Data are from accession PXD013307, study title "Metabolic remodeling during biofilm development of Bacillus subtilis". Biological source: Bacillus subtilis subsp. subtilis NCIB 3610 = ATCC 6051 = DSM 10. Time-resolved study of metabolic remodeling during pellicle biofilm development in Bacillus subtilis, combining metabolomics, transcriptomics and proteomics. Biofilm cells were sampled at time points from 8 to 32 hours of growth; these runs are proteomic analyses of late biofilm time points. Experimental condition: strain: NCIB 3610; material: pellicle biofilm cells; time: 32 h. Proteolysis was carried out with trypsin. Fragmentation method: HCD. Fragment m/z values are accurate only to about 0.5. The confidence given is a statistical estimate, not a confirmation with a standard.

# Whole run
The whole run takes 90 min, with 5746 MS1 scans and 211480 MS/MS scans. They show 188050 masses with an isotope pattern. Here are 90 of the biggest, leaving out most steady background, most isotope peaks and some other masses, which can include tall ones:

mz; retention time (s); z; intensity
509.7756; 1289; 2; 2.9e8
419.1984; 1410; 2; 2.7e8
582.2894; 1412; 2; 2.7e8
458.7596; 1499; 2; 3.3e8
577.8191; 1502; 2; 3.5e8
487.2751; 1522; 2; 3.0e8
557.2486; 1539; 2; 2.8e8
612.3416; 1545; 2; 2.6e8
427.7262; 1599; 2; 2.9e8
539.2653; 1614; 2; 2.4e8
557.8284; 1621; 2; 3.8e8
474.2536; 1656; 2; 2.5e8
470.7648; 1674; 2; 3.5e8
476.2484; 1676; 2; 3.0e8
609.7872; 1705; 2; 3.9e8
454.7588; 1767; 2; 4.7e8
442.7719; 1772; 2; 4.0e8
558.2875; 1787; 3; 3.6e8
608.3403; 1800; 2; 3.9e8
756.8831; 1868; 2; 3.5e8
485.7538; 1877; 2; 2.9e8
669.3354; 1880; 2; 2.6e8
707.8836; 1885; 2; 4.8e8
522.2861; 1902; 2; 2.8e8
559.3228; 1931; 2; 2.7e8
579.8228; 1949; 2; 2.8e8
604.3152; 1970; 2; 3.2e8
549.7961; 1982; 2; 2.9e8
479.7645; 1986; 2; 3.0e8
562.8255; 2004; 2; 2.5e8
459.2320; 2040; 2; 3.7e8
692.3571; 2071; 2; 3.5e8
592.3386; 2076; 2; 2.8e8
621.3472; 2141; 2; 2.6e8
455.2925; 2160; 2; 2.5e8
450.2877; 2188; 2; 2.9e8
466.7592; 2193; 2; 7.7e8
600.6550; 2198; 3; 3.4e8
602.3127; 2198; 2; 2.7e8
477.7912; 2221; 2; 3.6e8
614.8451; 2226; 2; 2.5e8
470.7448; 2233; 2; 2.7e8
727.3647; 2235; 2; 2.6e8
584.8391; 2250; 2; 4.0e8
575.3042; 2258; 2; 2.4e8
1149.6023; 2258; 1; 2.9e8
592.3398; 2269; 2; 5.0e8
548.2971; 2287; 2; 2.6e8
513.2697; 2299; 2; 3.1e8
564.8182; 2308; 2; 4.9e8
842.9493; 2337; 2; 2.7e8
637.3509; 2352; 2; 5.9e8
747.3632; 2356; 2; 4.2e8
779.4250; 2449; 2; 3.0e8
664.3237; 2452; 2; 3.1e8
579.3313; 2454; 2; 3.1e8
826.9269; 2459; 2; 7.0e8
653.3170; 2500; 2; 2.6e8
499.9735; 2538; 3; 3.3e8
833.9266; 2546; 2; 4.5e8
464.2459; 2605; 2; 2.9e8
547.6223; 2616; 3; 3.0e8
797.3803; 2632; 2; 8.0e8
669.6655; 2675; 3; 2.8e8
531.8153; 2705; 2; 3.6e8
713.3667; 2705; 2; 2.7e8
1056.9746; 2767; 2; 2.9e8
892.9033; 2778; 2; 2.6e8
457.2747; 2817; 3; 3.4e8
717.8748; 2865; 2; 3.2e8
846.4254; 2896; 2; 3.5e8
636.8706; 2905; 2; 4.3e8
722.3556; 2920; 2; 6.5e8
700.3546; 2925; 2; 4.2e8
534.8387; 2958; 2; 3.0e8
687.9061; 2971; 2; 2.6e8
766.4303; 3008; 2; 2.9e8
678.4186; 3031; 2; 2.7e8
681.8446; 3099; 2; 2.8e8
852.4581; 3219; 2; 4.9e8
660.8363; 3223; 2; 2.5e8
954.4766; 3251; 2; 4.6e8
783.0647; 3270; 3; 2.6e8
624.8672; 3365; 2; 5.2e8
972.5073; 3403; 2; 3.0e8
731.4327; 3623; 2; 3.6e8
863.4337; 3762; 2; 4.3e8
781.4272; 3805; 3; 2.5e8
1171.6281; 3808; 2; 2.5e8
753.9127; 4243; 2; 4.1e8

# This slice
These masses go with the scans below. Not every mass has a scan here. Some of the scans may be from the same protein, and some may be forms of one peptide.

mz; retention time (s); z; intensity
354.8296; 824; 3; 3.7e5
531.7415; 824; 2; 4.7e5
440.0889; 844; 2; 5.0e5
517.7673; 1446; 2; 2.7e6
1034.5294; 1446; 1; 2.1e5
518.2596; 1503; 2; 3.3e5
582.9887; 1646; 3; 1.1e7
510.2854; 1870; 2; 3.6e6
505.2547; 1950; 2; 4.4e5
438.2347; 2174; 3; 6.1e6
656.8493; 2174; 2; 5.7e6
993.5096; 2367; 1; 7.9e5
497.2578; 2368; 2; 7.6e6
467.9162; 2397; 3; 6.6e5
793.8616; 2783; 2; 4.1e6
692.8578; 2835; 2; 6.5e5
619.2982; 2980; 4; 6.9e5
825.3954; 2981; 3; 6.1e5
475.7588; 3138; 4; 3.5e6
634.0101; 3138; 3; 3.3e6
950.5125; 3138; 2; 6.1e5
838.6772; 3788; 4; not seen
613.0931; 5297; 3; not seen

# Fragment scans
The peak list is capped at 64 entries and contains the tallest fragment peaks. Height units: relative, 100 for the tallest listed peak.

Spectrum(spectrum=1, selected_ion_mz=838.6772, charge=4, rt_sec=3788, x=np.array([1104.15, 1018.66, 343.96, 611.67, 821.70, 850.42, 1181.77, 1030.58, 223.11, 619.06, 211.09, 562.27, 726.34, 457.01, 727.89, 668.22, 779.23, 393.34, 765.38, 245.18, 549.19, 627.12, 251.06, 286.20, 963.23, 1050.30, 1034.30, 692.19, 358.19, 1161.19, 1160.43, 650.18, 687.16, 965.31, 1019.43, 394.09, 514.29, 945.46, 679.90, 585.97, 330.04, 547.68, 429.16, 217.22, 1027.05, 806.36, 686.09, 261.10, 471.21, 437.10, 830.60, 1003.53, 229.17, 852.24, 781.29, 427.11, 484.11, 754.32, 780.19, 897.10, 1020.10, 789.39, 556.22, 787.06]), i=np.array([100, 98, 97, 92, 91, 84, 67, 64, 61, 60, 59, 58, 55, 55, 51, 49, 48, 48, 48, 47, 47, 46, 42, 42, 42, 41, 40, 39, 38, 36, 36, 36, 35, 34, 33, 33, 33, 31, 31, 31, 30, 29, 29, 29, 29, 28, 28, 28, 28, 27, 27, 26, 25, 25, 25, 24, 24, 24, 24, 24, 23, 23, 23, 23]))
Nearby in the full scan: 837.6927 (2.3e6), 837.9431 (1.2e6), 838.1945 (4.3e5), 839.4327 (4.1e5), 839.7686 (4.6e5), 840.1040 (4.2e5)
Top candidate: HIALNHVSSPLTEELMESADLVLAMTHQHK (90%)
Source protein: Protein-arginine-phosphatase (ywlE, P39155)
Fragment matches:
ion	m/z
y5+	650.18
y6+	781.29
y7+	852.24
y8+	965.31
b2+	251.06
b6+	686.09
b7++	393.34
b8++	437.10
b15++	821.70
b19++	1030.58
a2+	223.11
y4+ or b5+	549.19

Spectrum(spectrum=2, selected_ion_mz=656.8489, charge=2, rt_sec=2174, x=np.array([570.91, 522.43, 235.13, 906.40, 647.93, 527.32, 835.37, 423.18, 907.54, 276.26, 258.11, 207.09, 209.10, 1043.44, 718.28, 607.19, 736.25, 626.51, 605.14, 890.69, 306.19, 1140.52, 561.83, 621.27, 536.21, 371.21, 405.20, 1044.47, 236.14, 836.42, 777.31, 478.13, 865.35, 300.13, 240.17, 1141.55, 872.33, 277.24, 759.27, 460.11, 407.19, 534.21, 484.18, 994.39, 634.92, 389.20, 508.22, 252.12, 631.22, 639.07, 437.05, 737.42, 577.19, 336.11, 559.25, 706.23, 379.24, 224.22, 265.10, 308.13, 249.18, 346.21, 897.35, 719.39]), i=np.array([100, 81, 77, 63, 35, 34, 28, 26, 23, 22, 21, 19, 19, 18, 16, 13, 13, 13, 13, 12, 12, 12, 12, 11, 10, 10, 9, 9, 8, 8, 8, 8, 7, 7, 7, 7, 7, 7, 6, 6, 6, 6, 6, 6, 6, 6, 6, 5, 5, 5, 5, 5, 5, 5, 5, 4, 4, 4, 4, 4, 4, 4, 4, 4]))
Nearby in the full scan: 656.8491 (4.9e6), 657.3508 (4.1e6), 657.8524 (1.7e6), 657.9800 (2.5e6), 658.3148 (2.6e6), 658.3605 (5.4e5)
Top candidate: ATPHAVEALFEK (99%)
Source protein: Protein-arginine-phosphatase (ywlE, P39155)
Fragment matches:
ion	m/z
y2+	276.26
y3+	423.18
y4+	536.21
y5+	607.19
y6+	736.25
y7+	835.37
y8+	906.40
y9+	1043.44
y9++	522.43
y10+	1140.52
y10++	570.91
y11++	621.27
b4+	407.19
b5+	478.13
b6+	577.19
b7+	706.23
b8+	777.31
y2-H2O+	258.11
y3-H2O+	405.20
y6-H2O+	718.28
y10-H2O++	561.83
b3-H2O+	252.12
b5-H2O+	460.11
b6-H2O+	559.25
b8-H2O+	759.27
b9-H2O+	872.33
a4+	379.24
p-H2O++	647.93
y6-H2O+ isotope	719.39
y6+ isotope	737.42
y7+ isotope	836.42
y8+ isotope	907.54
y9+ isotope	1044.47
y10+ isotope	1141.55

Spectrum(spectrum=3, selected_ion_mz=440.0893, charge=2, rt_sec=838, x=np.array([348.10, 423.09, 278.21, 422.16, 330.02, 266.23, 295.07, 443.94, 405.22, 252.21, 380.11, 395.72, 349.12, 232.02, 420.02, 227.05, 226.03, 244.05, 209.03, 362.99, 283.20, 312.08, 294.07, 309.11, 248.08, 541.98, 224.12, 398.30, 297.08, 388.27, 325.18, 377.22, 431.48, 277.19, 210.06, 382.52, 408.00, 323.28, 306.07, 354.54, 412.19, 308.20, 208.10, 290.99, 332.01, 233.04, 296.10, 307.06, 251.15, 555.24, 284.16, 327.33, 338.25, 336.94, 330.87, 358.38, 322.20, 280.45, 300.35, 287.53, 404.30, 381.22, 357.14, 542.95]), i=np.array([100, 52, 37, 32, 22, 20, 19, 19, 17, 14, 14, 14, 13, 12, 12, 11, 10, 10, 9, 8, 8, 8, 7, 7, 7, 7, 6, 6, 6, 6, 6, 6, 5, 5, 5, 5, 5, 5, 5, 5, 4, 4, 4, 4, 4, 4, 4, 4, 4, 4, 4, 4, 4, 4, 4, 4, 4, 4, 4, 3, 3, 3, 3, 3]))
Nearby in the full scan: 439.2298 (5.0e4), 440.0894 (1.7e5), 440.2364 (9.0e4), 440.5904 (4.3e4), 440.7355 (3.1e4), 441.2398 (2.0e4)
Top candidate: no confident match

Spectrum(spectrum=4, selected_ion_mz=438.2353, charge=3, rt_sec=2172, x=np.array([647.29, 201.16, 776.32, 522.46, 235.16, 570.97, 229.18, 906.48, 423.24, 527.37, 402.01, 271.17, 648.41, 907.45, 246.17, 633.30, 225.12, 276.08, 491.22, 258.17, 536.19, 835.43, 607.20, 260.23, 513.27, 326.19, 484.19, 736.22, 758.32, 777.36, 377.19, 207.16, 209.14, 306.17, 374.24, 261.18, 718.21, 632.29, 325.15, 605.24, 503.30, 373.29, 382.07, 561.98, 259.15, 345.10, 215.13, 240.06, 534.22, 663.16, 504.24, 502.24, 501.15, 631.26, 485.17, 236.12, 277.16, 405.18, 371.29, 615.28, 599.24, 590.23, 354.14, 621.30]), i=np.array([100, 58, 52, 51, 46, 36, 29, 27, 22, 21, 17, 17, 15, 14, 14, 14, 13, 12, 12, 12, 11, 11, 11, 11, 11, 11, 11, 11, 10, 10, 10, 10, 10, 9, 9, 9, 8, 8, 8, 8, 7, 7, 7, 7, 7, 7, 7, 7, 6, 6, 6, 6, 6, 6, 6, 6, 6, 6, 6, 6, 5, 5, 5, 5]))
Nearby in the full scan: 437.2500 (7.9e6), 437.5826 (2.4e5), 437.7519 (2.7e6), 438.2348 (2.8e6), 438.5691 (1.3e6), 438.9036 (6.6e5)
The same neutral mass as scan 2, at another charge and at about the same time. The peaks in common include scan 2's y4+, y5+, y6+, y7+, y8+, y9++, y10++ and y11++.
Top candidate: ATPHAVEALFEK (99%)
Source protein: Protein-arginine-phosphatase (ywlE, P39155)
Fragment matches:
ion	m/z
y2+	276.08
y3+	423.24
y4+	536.19
y5+	607.20
y6+	736.22
y7+	835.43
y8+	906.48
y9++	522.46
y10++	570.97
y11++	621.30
y3-H2O+	405.18
y5-NH3+	590.23
y9-H2O++	513.27
y8+ isotope	907.45

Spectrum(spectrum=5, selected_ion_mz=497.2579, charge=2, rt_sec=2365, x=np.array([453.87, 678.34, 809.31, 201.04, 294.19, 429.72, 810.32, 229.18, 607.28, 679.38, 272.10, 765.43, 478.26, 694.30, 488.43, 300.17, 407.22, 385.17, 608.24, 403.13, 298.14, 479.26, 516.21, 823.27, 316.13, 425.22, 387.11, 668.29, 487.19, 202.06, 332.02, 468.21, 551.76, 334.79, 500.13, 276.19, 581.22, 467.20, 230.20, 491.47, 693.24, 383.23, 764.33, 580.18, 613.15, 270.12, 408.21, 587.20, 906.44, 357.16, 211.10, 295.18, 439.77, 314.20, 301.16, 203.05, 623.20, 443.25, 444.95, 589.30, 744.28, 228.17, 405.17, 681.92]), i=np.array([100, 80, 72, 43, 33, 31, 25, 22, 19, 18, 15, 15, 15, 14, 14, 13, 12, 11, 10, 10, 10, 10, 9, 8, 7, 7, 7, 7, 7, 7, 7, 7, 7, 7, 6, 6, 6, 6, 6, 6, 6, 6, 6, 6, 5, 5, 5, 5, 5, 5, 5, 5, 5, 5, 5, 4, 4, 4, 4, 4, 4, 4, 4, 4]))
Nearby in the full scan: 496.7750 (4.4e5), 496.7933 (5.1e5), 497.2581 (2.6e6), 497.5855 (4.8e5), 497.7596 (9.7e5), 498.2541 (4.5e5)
Top candidate: SPMAEALFK (99%)
Source protein: Protein-arginine-phosphatase (ywlE, P39155)
Fragment matches:
ion	m/z
y2+	294.19
y3+	407.22
y4+	478.26
y5+	607.28
y6+	678.34
y7+	809.31
y7++	405.17
y8+	906.44
y8++	453.87
b3+	316.13
b4+	387.11
b5+	516.21
b6+	587.20
y2-H2O+	276.19
y5-H2O+	589.30
b3-H2O+	298.14
p-H2O++	488.43
y6+ isotope	679.38
y7+ isotope	810.32

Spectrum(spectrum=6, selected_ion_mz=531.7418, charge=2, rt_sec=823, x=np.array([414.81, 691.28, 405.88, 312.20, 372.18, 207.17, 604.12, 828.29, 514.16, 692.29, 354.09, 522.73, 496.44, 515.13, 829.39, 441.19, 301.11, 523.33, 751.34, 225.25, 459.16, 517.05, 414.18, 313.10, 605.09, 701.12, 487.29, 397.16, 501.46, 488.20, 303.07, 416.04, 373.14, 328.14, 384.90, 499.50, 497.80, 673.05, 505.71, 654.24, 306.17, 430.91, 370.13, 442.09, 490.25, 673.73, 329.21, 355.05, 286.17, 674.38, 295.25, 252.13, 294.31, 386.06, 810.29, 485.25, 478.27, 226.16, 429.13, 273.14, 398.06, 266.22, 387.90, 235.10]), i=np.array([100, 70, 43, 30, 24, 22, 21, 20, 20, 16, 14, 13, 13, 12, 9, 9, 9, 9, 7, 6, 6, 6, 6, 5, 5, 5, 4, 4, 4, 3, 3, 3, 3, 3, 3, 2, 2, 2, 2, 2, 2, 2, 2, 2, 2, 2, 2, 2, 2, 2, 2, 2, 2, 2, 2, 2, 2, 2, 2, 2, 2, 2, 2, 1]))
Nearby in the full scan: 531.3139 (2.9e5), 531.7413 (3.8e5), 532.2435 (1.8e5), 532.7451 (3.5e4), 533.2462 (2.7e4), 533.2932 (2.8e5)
Top candidate: AYHSYEHR (99%)
Source protein: Glycerol-3-phosphate cytidylyltransferase (tagD, P27623)
Fragment matches:
ion	m/z
y2+	312.20
y3+	441.19
y5+	691.28
y6+	828.29
y6++	414.81
y7++	496.44
b3+	372.18
b4+	459.16
b6+	751.34
y6-H2O++	405.88
b3-H2O+	354.09
a2+	207.17
y4+ or b5-H2O+	604.12
p-H2O++	522.73
b3-H2O+ isotope	355.05
b3+ isotope	373.14
y3+ isotope	442.09
y5+ isotope	692.29
y6+ isotope	829.39

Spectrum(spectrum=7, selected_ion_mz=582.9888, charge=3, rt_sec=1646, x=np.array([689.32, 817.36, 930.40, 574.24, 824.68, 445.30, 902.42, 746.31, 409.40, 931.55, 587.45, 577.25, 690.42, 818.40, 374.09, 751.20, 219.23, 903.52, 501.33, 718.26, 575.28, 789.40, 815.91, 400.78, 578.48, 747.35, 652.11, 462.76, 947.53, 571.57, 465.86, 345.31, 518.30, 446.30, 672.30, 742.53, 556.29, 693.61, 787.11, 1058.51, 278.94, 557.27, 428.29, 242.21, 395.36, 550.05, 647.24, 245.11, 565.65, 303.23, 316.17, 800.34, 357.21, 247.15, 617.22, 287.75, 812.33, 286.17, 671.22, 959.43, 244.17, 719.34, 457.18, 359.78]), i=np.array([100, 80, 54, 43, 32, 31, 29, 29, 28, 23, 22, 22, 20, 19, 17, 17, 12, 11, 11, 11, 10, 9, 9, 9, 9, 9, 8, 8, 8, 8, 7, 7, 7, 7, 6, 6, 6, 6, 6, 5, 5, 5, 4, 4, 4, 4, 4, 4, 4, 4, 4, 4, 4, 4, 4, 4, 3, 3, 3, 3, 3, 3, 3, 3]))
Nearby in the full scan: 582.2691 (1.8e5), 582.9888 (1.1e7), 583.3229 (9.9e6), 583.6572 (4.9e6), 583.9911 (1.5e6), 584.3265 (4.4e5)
Top candidate: no confident match

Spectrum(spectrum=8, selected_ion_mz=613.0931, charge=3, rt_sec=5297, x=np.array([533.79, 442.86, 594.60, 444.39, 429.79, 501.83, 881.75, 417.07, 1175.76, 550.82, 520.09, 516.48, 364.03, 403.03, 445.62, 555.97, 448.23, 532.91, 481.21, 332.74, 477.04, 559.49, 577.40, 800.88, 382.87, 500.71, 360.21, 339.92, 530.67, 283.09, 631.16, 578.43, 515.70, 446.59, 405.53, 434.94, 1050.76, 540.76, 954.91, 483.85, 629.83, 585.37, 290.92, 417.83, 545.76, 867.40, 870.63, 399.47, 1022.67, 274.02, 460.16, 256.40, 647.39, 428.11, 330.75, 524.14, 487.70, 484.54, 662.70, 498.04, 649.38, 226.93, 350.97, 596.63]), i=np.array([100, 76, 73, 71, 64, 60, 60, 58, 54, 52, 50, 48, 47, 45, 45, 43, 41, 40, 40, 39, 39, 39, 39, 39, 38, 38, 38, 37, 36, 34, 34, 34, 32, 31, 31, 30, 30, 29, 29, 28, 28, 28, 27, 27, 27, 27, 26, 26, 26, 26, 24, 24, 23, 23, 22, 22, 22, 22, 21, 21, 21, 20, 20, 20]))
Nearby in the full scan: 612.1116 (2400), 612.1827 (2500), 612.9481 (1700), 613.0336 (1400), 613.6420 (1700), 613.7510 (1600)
Top candidate: unassigned

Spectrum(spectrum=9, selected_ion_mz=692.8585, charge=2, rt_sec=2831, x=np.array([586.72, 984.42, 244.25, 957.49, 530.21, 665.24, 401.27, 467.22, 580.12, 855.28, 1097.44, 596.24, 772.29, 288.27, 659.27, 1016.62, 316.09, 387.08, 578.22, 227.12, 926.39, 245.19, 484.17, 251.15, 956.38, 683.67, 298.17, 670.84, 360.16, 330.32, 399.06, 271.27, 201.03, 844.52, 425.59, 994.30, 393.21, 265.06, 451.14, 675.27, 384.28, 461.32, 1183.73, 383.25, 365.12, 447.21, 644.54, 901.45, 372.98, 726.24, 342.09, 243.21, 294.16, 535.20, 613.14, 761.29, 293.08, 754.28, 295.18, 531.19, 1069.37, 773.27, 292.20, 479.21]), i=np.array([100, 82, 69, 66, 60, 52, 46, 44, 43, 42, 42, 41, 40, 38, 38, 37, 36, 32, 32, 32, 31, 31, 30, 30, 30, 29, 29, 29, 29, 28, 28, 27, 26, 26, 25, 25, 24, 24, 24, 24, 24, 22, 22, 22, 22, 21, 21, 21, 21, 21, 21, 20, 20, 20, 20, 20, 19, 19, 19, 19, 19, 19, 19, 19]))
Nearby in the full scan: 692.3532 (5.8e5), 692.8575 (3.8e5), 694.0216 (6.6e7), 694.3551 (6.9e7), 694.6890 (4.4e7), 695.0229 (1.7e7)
Top candidate: [Gln->pyro-Glu]-QTRDELEELLR (99%)
Source protein: Protein-arginine-phosphatase (ywlE, P39155)
Fragment matches:
ion	m/z
y2+	288.27
y3+	401.27
y4+	530.21
y5+	659.27
y5++	330.32
y6+	772.29
y7+	901.45
y7++	451.14
y8+	1016.62
y9++	586.72
b4+	484.17
b5+	613.14
b6+	726.24
b7+	855.28
b8+	984.42
b9+	1097.44
y3-H2O+	383.25
y3-NH3+	384.28
b4-NH3+	467.22
a8+	956.38
p-H2O++	683.67
y4+ isotope	531.19
y6+ isotope	773.27

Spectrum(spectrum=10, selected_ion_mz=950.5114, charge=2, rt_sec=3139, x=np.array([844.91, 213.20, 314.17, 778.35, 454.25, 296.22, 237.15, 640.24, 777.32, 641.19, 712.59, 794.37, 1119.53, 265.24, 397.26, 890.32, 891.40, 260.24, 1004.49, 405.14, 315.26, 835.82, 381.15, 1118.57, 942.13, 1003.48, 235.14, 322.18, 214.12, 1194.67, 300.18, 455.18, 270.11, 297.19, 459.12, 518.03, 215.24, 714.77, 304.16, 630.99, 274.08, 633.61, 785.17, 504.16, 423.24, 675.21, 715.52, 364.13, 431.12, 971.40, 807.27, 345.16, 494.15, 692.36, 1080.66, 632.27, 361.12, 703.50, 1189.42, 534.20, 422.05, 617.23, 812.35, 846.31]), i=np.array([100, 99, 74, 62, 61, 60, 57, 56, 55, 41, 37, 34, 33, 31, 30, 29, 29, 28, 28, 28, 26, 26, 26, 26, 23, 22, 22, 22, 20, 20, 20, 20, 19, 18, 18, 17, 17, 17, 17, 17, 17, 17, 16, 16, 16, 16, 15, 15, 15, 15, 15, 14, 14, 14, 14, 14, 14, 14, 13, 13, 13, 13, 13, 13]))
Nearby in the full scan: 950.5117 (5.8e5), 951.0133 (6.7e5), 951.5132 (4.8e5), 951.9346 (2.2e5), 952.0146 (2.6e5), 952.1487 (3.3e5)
Top candidate: VITYGTFDLLHWGHIK (99%)
Source protein: Glycerol-3-phosphate cytidylyltransferase (tagD, P27623)
Fragment matches:
ion	m/z
y2+	260.24
y3+	397.26
y4+	454.25
y5+	640.24
y6+	777.32
y7+	890.32
y8+	1003.48
y9+	1118.57
y10++	633.61
y12++	712.59
y13++	794.37
y14++	844.91
b2+	213.20
b3+	314.17
b5+	534.20
b3-H2O+	296.22
b4-H2O+	459.12
b6-H2O+	617.23
y4+ isotope	455.18

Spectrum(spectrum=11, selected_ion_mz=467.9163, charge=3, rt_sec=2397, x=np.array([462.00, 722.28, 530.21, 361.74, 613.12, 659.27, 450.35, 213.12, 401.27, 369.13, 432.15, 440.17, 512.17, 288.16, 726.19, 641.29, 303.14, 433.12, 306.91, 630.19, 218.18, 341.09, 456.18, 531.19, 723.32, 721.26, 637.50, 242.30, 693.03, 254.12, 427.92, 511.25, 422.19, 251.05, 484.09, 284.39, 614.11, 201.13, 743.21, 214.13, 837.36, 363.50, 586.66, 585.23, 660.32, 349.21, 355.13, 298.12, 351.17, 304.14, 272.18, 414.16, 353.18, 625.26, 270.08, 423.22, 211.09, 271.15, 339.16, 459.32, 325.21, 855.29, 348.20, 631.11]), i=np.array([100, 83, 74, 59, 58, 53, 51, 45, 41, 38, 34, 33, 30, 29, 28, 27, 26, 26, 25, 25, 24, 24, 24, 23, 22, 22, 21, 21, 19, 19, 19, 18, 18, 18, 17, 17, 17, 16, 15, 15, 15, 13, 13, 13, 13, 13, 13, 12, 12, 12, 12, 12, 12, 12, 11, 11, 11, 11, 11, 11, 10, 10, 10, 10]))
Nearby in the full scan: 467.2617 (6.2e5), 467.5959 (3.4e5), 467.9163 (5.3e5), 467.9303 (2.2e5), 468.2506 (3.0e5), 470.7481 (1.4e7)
Against scan 9, this peptide measures about 17.02 Da heavier. The peaks in common include that scan's y2+, y3+, y4+, y5+ and y9++. Shifted by that mass: scan 9's b5+ to 630.19, b6+ to 743.21.
Top candidate: QTRDELEELLR (99%)
Source protein: Protein-arginine-phosphatase (ywlE, P39155)
Fragment matches:
ion	m/z
y2+	288.16
y3+	401.27
y4+	530.21
y5+	659.27
y9++	586.66
y10++	637.50
b4++	251.05
b5+	630.19
b6+	743.21
y2-H2O+	270.08
b3-NH3+	369.13
b4-NH3+	484.09
p-H2O+++	462.00
y4+ isotope	531.19
b5+ isotope	631.11
y5+ isotope	660.32

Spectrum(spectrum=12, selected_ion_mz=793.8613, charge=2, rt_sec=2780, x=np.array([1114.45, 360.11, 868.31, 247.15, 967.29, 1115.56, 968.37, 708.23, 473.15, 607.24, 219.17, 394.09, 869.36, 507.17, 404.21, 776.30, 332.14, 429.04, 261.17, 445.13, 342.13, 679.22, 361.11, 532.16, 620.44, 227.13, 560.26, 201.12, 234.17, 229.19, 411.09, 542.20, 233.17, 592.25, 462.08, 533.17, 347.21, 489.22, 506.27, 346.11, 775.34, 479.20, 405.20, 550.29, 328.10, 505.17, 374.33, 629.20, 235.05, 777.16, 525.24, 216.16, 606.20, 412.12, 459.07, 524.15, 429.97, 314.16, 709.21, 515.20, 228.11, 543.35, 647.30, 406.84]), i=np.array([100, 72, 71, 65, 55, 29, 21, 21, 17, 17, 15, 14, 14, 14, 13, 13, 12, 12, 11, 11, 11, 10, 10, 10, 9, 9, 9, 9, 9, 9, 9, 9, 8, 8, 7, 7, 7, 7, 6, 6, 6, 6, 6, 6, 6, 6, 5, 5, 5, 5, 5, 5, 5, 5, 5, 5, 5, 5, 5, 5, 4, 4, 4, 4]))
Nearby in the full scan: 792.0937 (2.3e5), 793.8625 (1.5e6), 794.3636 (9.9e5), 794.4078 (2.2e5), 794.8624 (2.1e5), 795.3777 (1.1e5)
Top candidate: MDIIFVC[Carbamidomethyl]TGNTC[Carbamidomethyl]R (99%)
Source protein: Protein-arginine-phosphatase (ywlE, P39155)
Fragment matches:
ion	m/z
y4+	550.29
y5+	607.24
y6+	708.23
y7+	868.31
y8+	967.29
y9+	1114.45
b2+	247.15
b3+	360.11
b4+	473.15
b5+	620.44
y4-H2O+	532.16
b2-H2O+	229.19
b3-H2O+	342.13
a2+	219.17
a3+	332.14
a4+	445.13
a5+	592.25
b3+ isotope	361.11
y6+ isotope	709.21
y7+ isotope	869.36
y8+ isotope	968.37
y9+ isotope	1115.56

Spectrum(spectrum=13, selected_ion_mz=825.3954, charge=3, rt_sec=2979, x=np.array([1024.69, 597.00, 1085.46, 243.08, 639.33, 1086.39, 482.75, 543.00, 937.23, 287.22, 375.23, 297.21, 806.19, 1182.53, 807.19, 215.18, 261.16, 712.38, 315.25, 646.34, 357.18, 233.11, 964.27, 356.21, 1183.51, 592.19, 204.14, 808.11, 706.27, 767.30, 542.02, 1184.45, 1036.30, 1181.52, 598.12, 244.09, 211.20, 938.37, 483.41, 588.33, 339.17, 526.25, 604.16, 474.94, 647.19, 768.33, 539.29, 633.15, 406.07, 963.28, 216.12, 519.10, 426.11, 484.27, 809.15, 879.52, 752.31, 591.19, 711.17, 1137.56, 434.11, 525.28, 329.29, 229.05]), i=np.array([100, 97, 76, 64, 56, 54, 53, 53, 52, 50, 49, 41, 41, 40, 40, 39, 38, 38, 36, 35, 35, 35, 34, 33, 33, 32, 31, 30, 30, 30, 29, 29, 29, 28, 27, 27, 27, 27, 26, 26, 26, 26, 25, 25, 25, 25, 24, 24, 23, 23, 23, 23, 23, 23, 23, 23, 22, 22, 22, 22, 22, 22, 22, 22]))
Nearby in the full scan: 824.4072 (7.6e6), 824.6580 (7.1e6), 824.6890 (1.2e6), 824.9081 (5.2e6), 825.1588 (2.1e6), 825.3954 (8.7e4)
Top candidate: KQDIIDHNIDVFVMGDDWEGK (99%)
Source protein: Glycerol-3-phosphate cytidylyltransferase (tagD, P27623)
Fragment matches:
ion	m/z
y2+	204.14
y4+	519.10
y6++	375.23
y7+	806.19
y8+	937.23
y9+	1036.30
y10++	592.19
b4++	243.08
b6++	357.18
b8+	964.27
b8++	482.75
b9++	539.29
b10++	597.00
b11++	646.34
a2+	229.05
y8+ isotope	938.37

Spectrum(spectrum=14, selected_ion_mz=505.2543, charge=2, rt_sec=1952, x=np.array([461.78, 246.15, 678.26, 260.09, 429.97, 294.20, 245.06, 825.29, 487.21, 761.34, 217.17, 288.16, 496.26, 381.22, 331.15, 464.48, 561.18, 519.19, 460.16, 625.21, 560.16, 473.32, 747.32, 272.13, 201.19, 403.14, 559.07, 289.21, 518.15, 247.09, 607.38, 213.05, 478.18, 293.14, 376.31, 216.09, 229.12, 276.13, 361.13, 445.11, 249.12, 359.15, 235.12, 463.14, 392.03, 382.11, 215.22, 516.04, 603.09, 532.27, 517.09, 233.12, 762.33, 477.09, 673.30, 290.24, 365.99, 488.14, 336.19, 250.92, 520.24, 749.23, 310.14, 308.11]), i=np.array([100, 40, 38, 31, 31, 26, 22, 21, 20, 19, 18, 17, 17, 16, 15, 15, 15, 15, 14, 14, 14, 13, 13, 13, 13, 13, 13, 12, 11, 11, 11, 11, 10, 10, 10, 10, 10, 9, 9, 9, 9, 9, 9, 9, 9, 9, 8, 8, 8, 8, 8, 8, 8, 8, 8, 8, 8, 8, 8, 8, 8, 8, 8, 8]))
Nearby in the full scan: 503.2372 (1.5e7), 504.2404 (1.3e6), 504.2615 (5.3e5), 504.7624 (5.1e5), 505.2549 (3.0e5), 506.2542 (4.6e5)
Relative to scan 5, the neutral mass is about 15.99 Da heavier. Shared peaks include that scan's y2+, y4+, y5+ and y6+. Shifted by that mass, divided by the ion's charge: that scan's b4+ to 403.14, b5+ to 532.27, b6+ to 603.09, y7+ to 825.29, y8++ to 461.78.
Top candidate: SPM[Oxidation]AEALFK (99%)
Source protein: Protein-arginine-phosphatase (ywlE, P39155)
Fragment matches:
ion	m/z
y2+	294.20
y4+	478.18
y5+	607.38
y6+	678.26
y7+	825.29
y8++	461.78
b4+	403.14
b5+	532.27
b6+	603.09
y2-H2O+	276.13
p-H2O++	496.26

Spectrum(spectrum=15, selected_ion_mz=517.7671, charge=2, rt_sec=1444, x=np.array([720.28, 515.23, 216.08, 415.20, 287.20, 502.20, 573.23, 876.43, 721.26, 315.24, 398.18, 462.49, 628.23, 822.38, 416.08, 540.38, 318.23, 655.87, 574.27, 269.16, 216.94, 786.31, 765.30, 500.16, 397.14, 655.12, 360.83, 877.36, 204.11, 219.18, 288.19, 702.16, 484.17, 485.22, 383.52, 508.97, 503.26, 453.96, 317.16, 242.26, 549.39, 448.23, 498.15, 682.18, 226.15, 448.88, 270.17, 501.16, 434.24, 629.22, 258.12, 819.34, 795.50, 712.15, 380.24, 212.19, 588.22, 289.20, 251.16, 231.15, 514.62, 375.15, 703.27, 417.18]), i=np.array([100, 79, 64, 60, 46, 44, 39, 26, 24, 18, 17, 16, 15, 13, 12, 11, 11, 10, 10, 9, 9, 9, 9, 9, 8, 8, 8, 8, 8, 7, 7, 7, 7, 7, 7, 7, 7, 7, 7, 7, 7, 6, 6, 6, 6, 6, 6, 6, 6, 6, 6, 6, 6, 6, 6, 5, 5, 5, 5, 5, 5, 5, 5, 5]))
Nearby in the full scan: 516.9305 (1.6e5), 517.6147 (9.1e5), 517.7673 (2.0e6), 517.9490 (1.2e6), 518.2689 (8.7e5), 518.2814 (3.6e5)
Top candidate: SAGVFASPNGK (99%)
Source protein: Protein-arginine-phosphatase (ywlE, P39155)
Fragment matches:
ion	m/z
y2+	204.11
y3+	318.23
y4+	415.20
y5+	502.20
y6+	573.23
y6++	287.20
y7+	720.28
y8+	819.34
y9+	876.43
b3+	216.08
b4+	315.24
y4-H2O+	397.14
y4-NH3+	398.18
y5-H2O+	484.17
b6-H2O+	515.23
a5+	434.24
y4+ isotope	416.08
y5+ isotope	503.26
y6+ isotope	574.27
y7+ isotope	721.26
y9+ isotope	877.36

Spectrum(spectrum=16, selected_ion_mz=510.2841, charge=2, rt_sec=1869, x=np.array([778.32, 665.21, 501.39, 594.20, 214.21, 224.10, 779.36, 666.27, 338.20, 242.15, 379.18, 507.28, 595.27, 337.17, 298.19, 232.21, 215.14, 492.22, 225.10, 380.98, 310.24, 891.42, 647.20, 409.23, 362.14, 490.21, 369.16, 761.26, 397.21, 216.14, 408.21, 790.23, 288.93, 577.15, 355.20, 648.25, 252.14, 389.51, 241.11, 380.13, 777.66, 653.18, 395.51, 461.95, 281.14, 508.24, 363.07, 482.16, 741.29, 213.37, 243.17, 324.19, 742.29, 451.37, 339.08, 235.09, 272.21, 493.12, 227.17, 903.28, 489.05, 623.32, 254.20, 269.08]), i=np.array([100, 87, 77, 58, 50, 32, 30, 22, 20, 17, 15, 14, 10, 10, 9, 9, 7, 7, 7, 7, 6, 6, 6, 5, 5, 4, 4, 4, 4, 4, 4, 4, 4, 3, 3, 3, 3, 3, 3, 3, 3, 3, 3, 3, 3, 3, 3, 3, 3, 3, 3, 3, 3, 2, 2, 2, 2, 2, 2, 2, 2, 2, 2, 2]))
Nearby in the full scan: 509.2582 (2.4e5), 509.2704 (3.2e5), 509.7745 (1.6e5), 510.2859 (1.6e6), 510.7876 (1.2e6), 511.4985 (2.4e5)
Top candidate: QIIASQFGR (99%)
Source protein: Protein-arginine-phosphatase (ywlE, P39155)
Fragment matches:
ion	m/z
y2+	232.21
y3+	379.18
y4+	507.28
y5+	594.20
y6+	665.21
y7+	778.32
y8+	891.42
b2+	242.15
b3+	355.20
y3-NH3+	362.14
y4-NH3+	490.21
y6-H2O+	647.20
b2-H2O+	224.10
b3-H2O+	337.17
b3-NH3+	338.20
b4-H2O+	408.21
b4-NH3+	409.23
b6-H2O+	623.32
a2+	214.21
p-H2O++	501.39
y3+ isotope	380.13
y4+ isotope	508.24
y5+ isotope	595.27
y6+ isotope	666.27
y7+ isotope	779.36

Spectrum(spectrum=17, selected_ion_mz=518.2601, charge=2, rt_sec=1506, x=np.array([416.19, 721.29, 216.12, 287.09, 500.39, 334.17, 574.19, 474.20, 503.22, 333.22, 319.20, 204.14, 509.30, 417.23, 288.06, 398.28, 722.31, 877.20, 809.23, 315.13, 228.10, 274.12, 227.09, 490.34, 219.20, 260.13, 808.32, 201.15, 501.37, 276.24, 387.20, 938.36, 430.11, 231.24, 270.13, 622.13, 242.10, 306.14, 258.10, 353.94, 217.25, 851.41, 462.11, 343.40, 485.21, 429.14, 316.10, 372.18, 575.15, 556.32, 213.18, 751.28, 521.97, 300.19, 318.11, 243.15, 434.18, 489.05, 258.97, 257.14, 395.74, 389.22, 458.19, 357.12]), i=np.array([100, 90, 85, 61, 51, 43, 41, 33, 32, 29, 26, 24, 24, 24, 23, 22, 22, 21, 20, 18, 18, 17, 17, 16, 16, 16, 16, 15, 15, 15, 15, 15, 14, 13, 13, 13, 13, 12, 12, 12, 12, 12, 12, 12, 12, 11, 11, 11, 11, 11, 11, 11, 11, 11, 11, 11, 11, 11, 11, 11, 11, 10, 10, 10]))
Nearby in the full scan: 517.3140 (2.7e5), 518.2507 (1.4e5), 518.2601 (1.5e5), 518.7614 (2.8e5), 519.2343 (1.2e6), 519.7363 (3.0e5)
Compared with scan 15, this peptide measures about 0.99 Da heavier. The peaks in common include that scan's b3+, b4+ and y2+.
Top candidate: SAGVFASPN[Deamidated]GK (95%)
Source protein: Protein-arginine-phosphatase (ywlE, P39155)
Fragment matches:
ion	m/z
y2+	204.14
y3+	319.20
y4+	416.19
y5+	503.22
y6+	574.19
y7+	721.29
b3+	216.12
b4+	315.13
y5-H2O+	485.21
p-H2O++	509.30
y4+ isotope	417.23
y6+ isotope	575.15
y7+ isotope	722.31

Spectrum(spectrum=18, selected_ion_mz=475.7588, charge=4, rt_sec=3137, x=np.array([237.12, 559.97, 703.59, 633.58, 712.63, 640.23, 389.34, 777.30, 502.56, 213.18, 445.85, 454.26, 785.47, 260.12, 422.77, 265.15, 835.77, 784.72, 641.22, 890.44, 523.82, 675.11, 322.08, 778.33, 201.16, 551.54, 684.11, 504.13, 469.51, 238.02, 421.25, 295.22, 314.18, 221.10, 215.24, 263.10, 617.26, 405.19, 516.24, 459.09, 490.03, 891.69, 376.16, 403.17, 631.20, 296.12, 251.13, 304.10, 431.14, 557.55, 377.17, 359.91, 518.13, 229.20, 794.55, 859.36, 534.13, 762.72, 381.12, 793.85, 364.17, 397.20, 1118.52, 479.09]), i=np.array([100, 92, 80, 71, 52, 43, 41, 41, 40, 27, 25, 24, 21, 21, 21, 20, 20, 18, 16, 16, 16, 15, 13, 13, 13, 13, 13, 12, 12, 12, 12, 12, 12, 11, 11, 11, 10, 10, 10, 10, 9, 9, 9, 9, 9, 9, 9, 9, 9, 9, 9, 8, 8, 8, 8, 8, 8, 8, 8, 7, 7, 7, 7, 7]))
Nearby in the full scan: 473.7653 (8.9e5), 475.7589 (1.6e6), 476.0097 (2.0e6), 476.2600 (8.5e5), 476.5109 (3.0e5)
The same neutral mass as scan 10, at another charge and at about the same time. Shared peaks include scan 10's y3+, y4+, y5+, y6+, y7+, y9+, y10++ and y12++.
Top candidate: VITYGTFDLLHWGHIK (99%)
Source protein: Glycerol-3-phosphate cytidylyltransferase (tagD, P27623)
Fragment matches:
ion	m/z
y2+	260.12
y3+	397.20
y4+	454.26
y5+	640.23
y6+	777.30
y6++	389.34
y7+	890.44
y7++	445.85
y8++	502.56
y9+	1118.52
y9++	559.97
y10++	633.58
y10+++	422.77
y11++	684.11
y12++	712.63
y13++	793.85
b2+	213.18
b3+	314.18
b5+	534.13
b11++	631.20
b5-H2O+	516.24
b6-H2O+	617.26
y5+ isotope	641.22
y6+ isotope	778.33

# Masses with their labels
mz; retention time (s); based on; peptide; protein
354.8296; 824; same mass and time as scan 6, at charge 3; AYHSYEHR; tagD
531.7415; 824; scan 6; AYHSYEHR; tagD
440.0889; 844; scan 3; not assigned; -
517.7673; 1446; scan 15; SAGVFASPNGK; ywlE
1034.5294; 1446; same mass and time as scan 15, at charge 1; SAGVFASPNGK; ywlE
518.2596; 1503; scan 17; SAGVFASPN[Deamidated]GK; ywlE
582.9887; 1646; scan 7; not assigned; -
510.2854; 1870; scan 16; QIIASQFGR; ywlE
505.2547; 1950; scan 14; SPM[Oxidation]AEALFK; ywlE
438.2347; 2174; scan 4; ATPHAVEALFEK; ywlE
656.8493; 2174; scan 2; ATPHAVEALFEK; ywlE
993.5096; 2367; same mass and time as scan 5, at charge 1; SPMAEALFK; ywlE
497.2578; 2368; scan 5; SPMAEALFK; ywlE
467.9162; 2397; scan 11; QTRDELEELLR; ywlE
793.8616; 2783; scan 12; MDIIFVC[Carbamidomethyl]TGNTC[Carbamidomethyl]R; ywlE
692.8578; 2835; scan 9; [Gln->pyro-Glu]-QTRDELEELLR; ywlE
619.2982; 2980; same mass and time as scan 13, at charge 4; KQDIIDHNIDVFVMGDDWEGK; tagD
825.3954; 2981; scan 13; KQDIIDHNIDVFVMGDDWEGK; tagD
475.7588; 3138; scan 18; VITYGTFDLLHWGHIK; tagD
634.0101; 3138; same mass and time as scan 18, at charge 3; VITYGTFDLLHWGHIK; tagD
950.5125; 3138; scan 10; VITYGTFDLLHWGHIK; tagD
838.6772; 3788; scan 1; HIALNHVSSPLTEELMESADLVLAMTHQHK; ywlE
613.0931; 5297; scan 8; not assigned; -

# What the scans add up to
- Scans 1, 2, 4, 5, 9, 11, 12, 14, 15, 16 and 17: 7 peptides of Protein-arginine-phosphatase (ywlE, P39155). These scans cover residues 1-22, 36-97 and 129-139 of its 150 residues.
- Scans 6, 10, 13 and 18: 3 peptides of Glycerol-3-phosphate cytidylyltransferase (tagD, P27623). These scans cover residues 4-19, 48-55 and 78-98 of its 129 residues.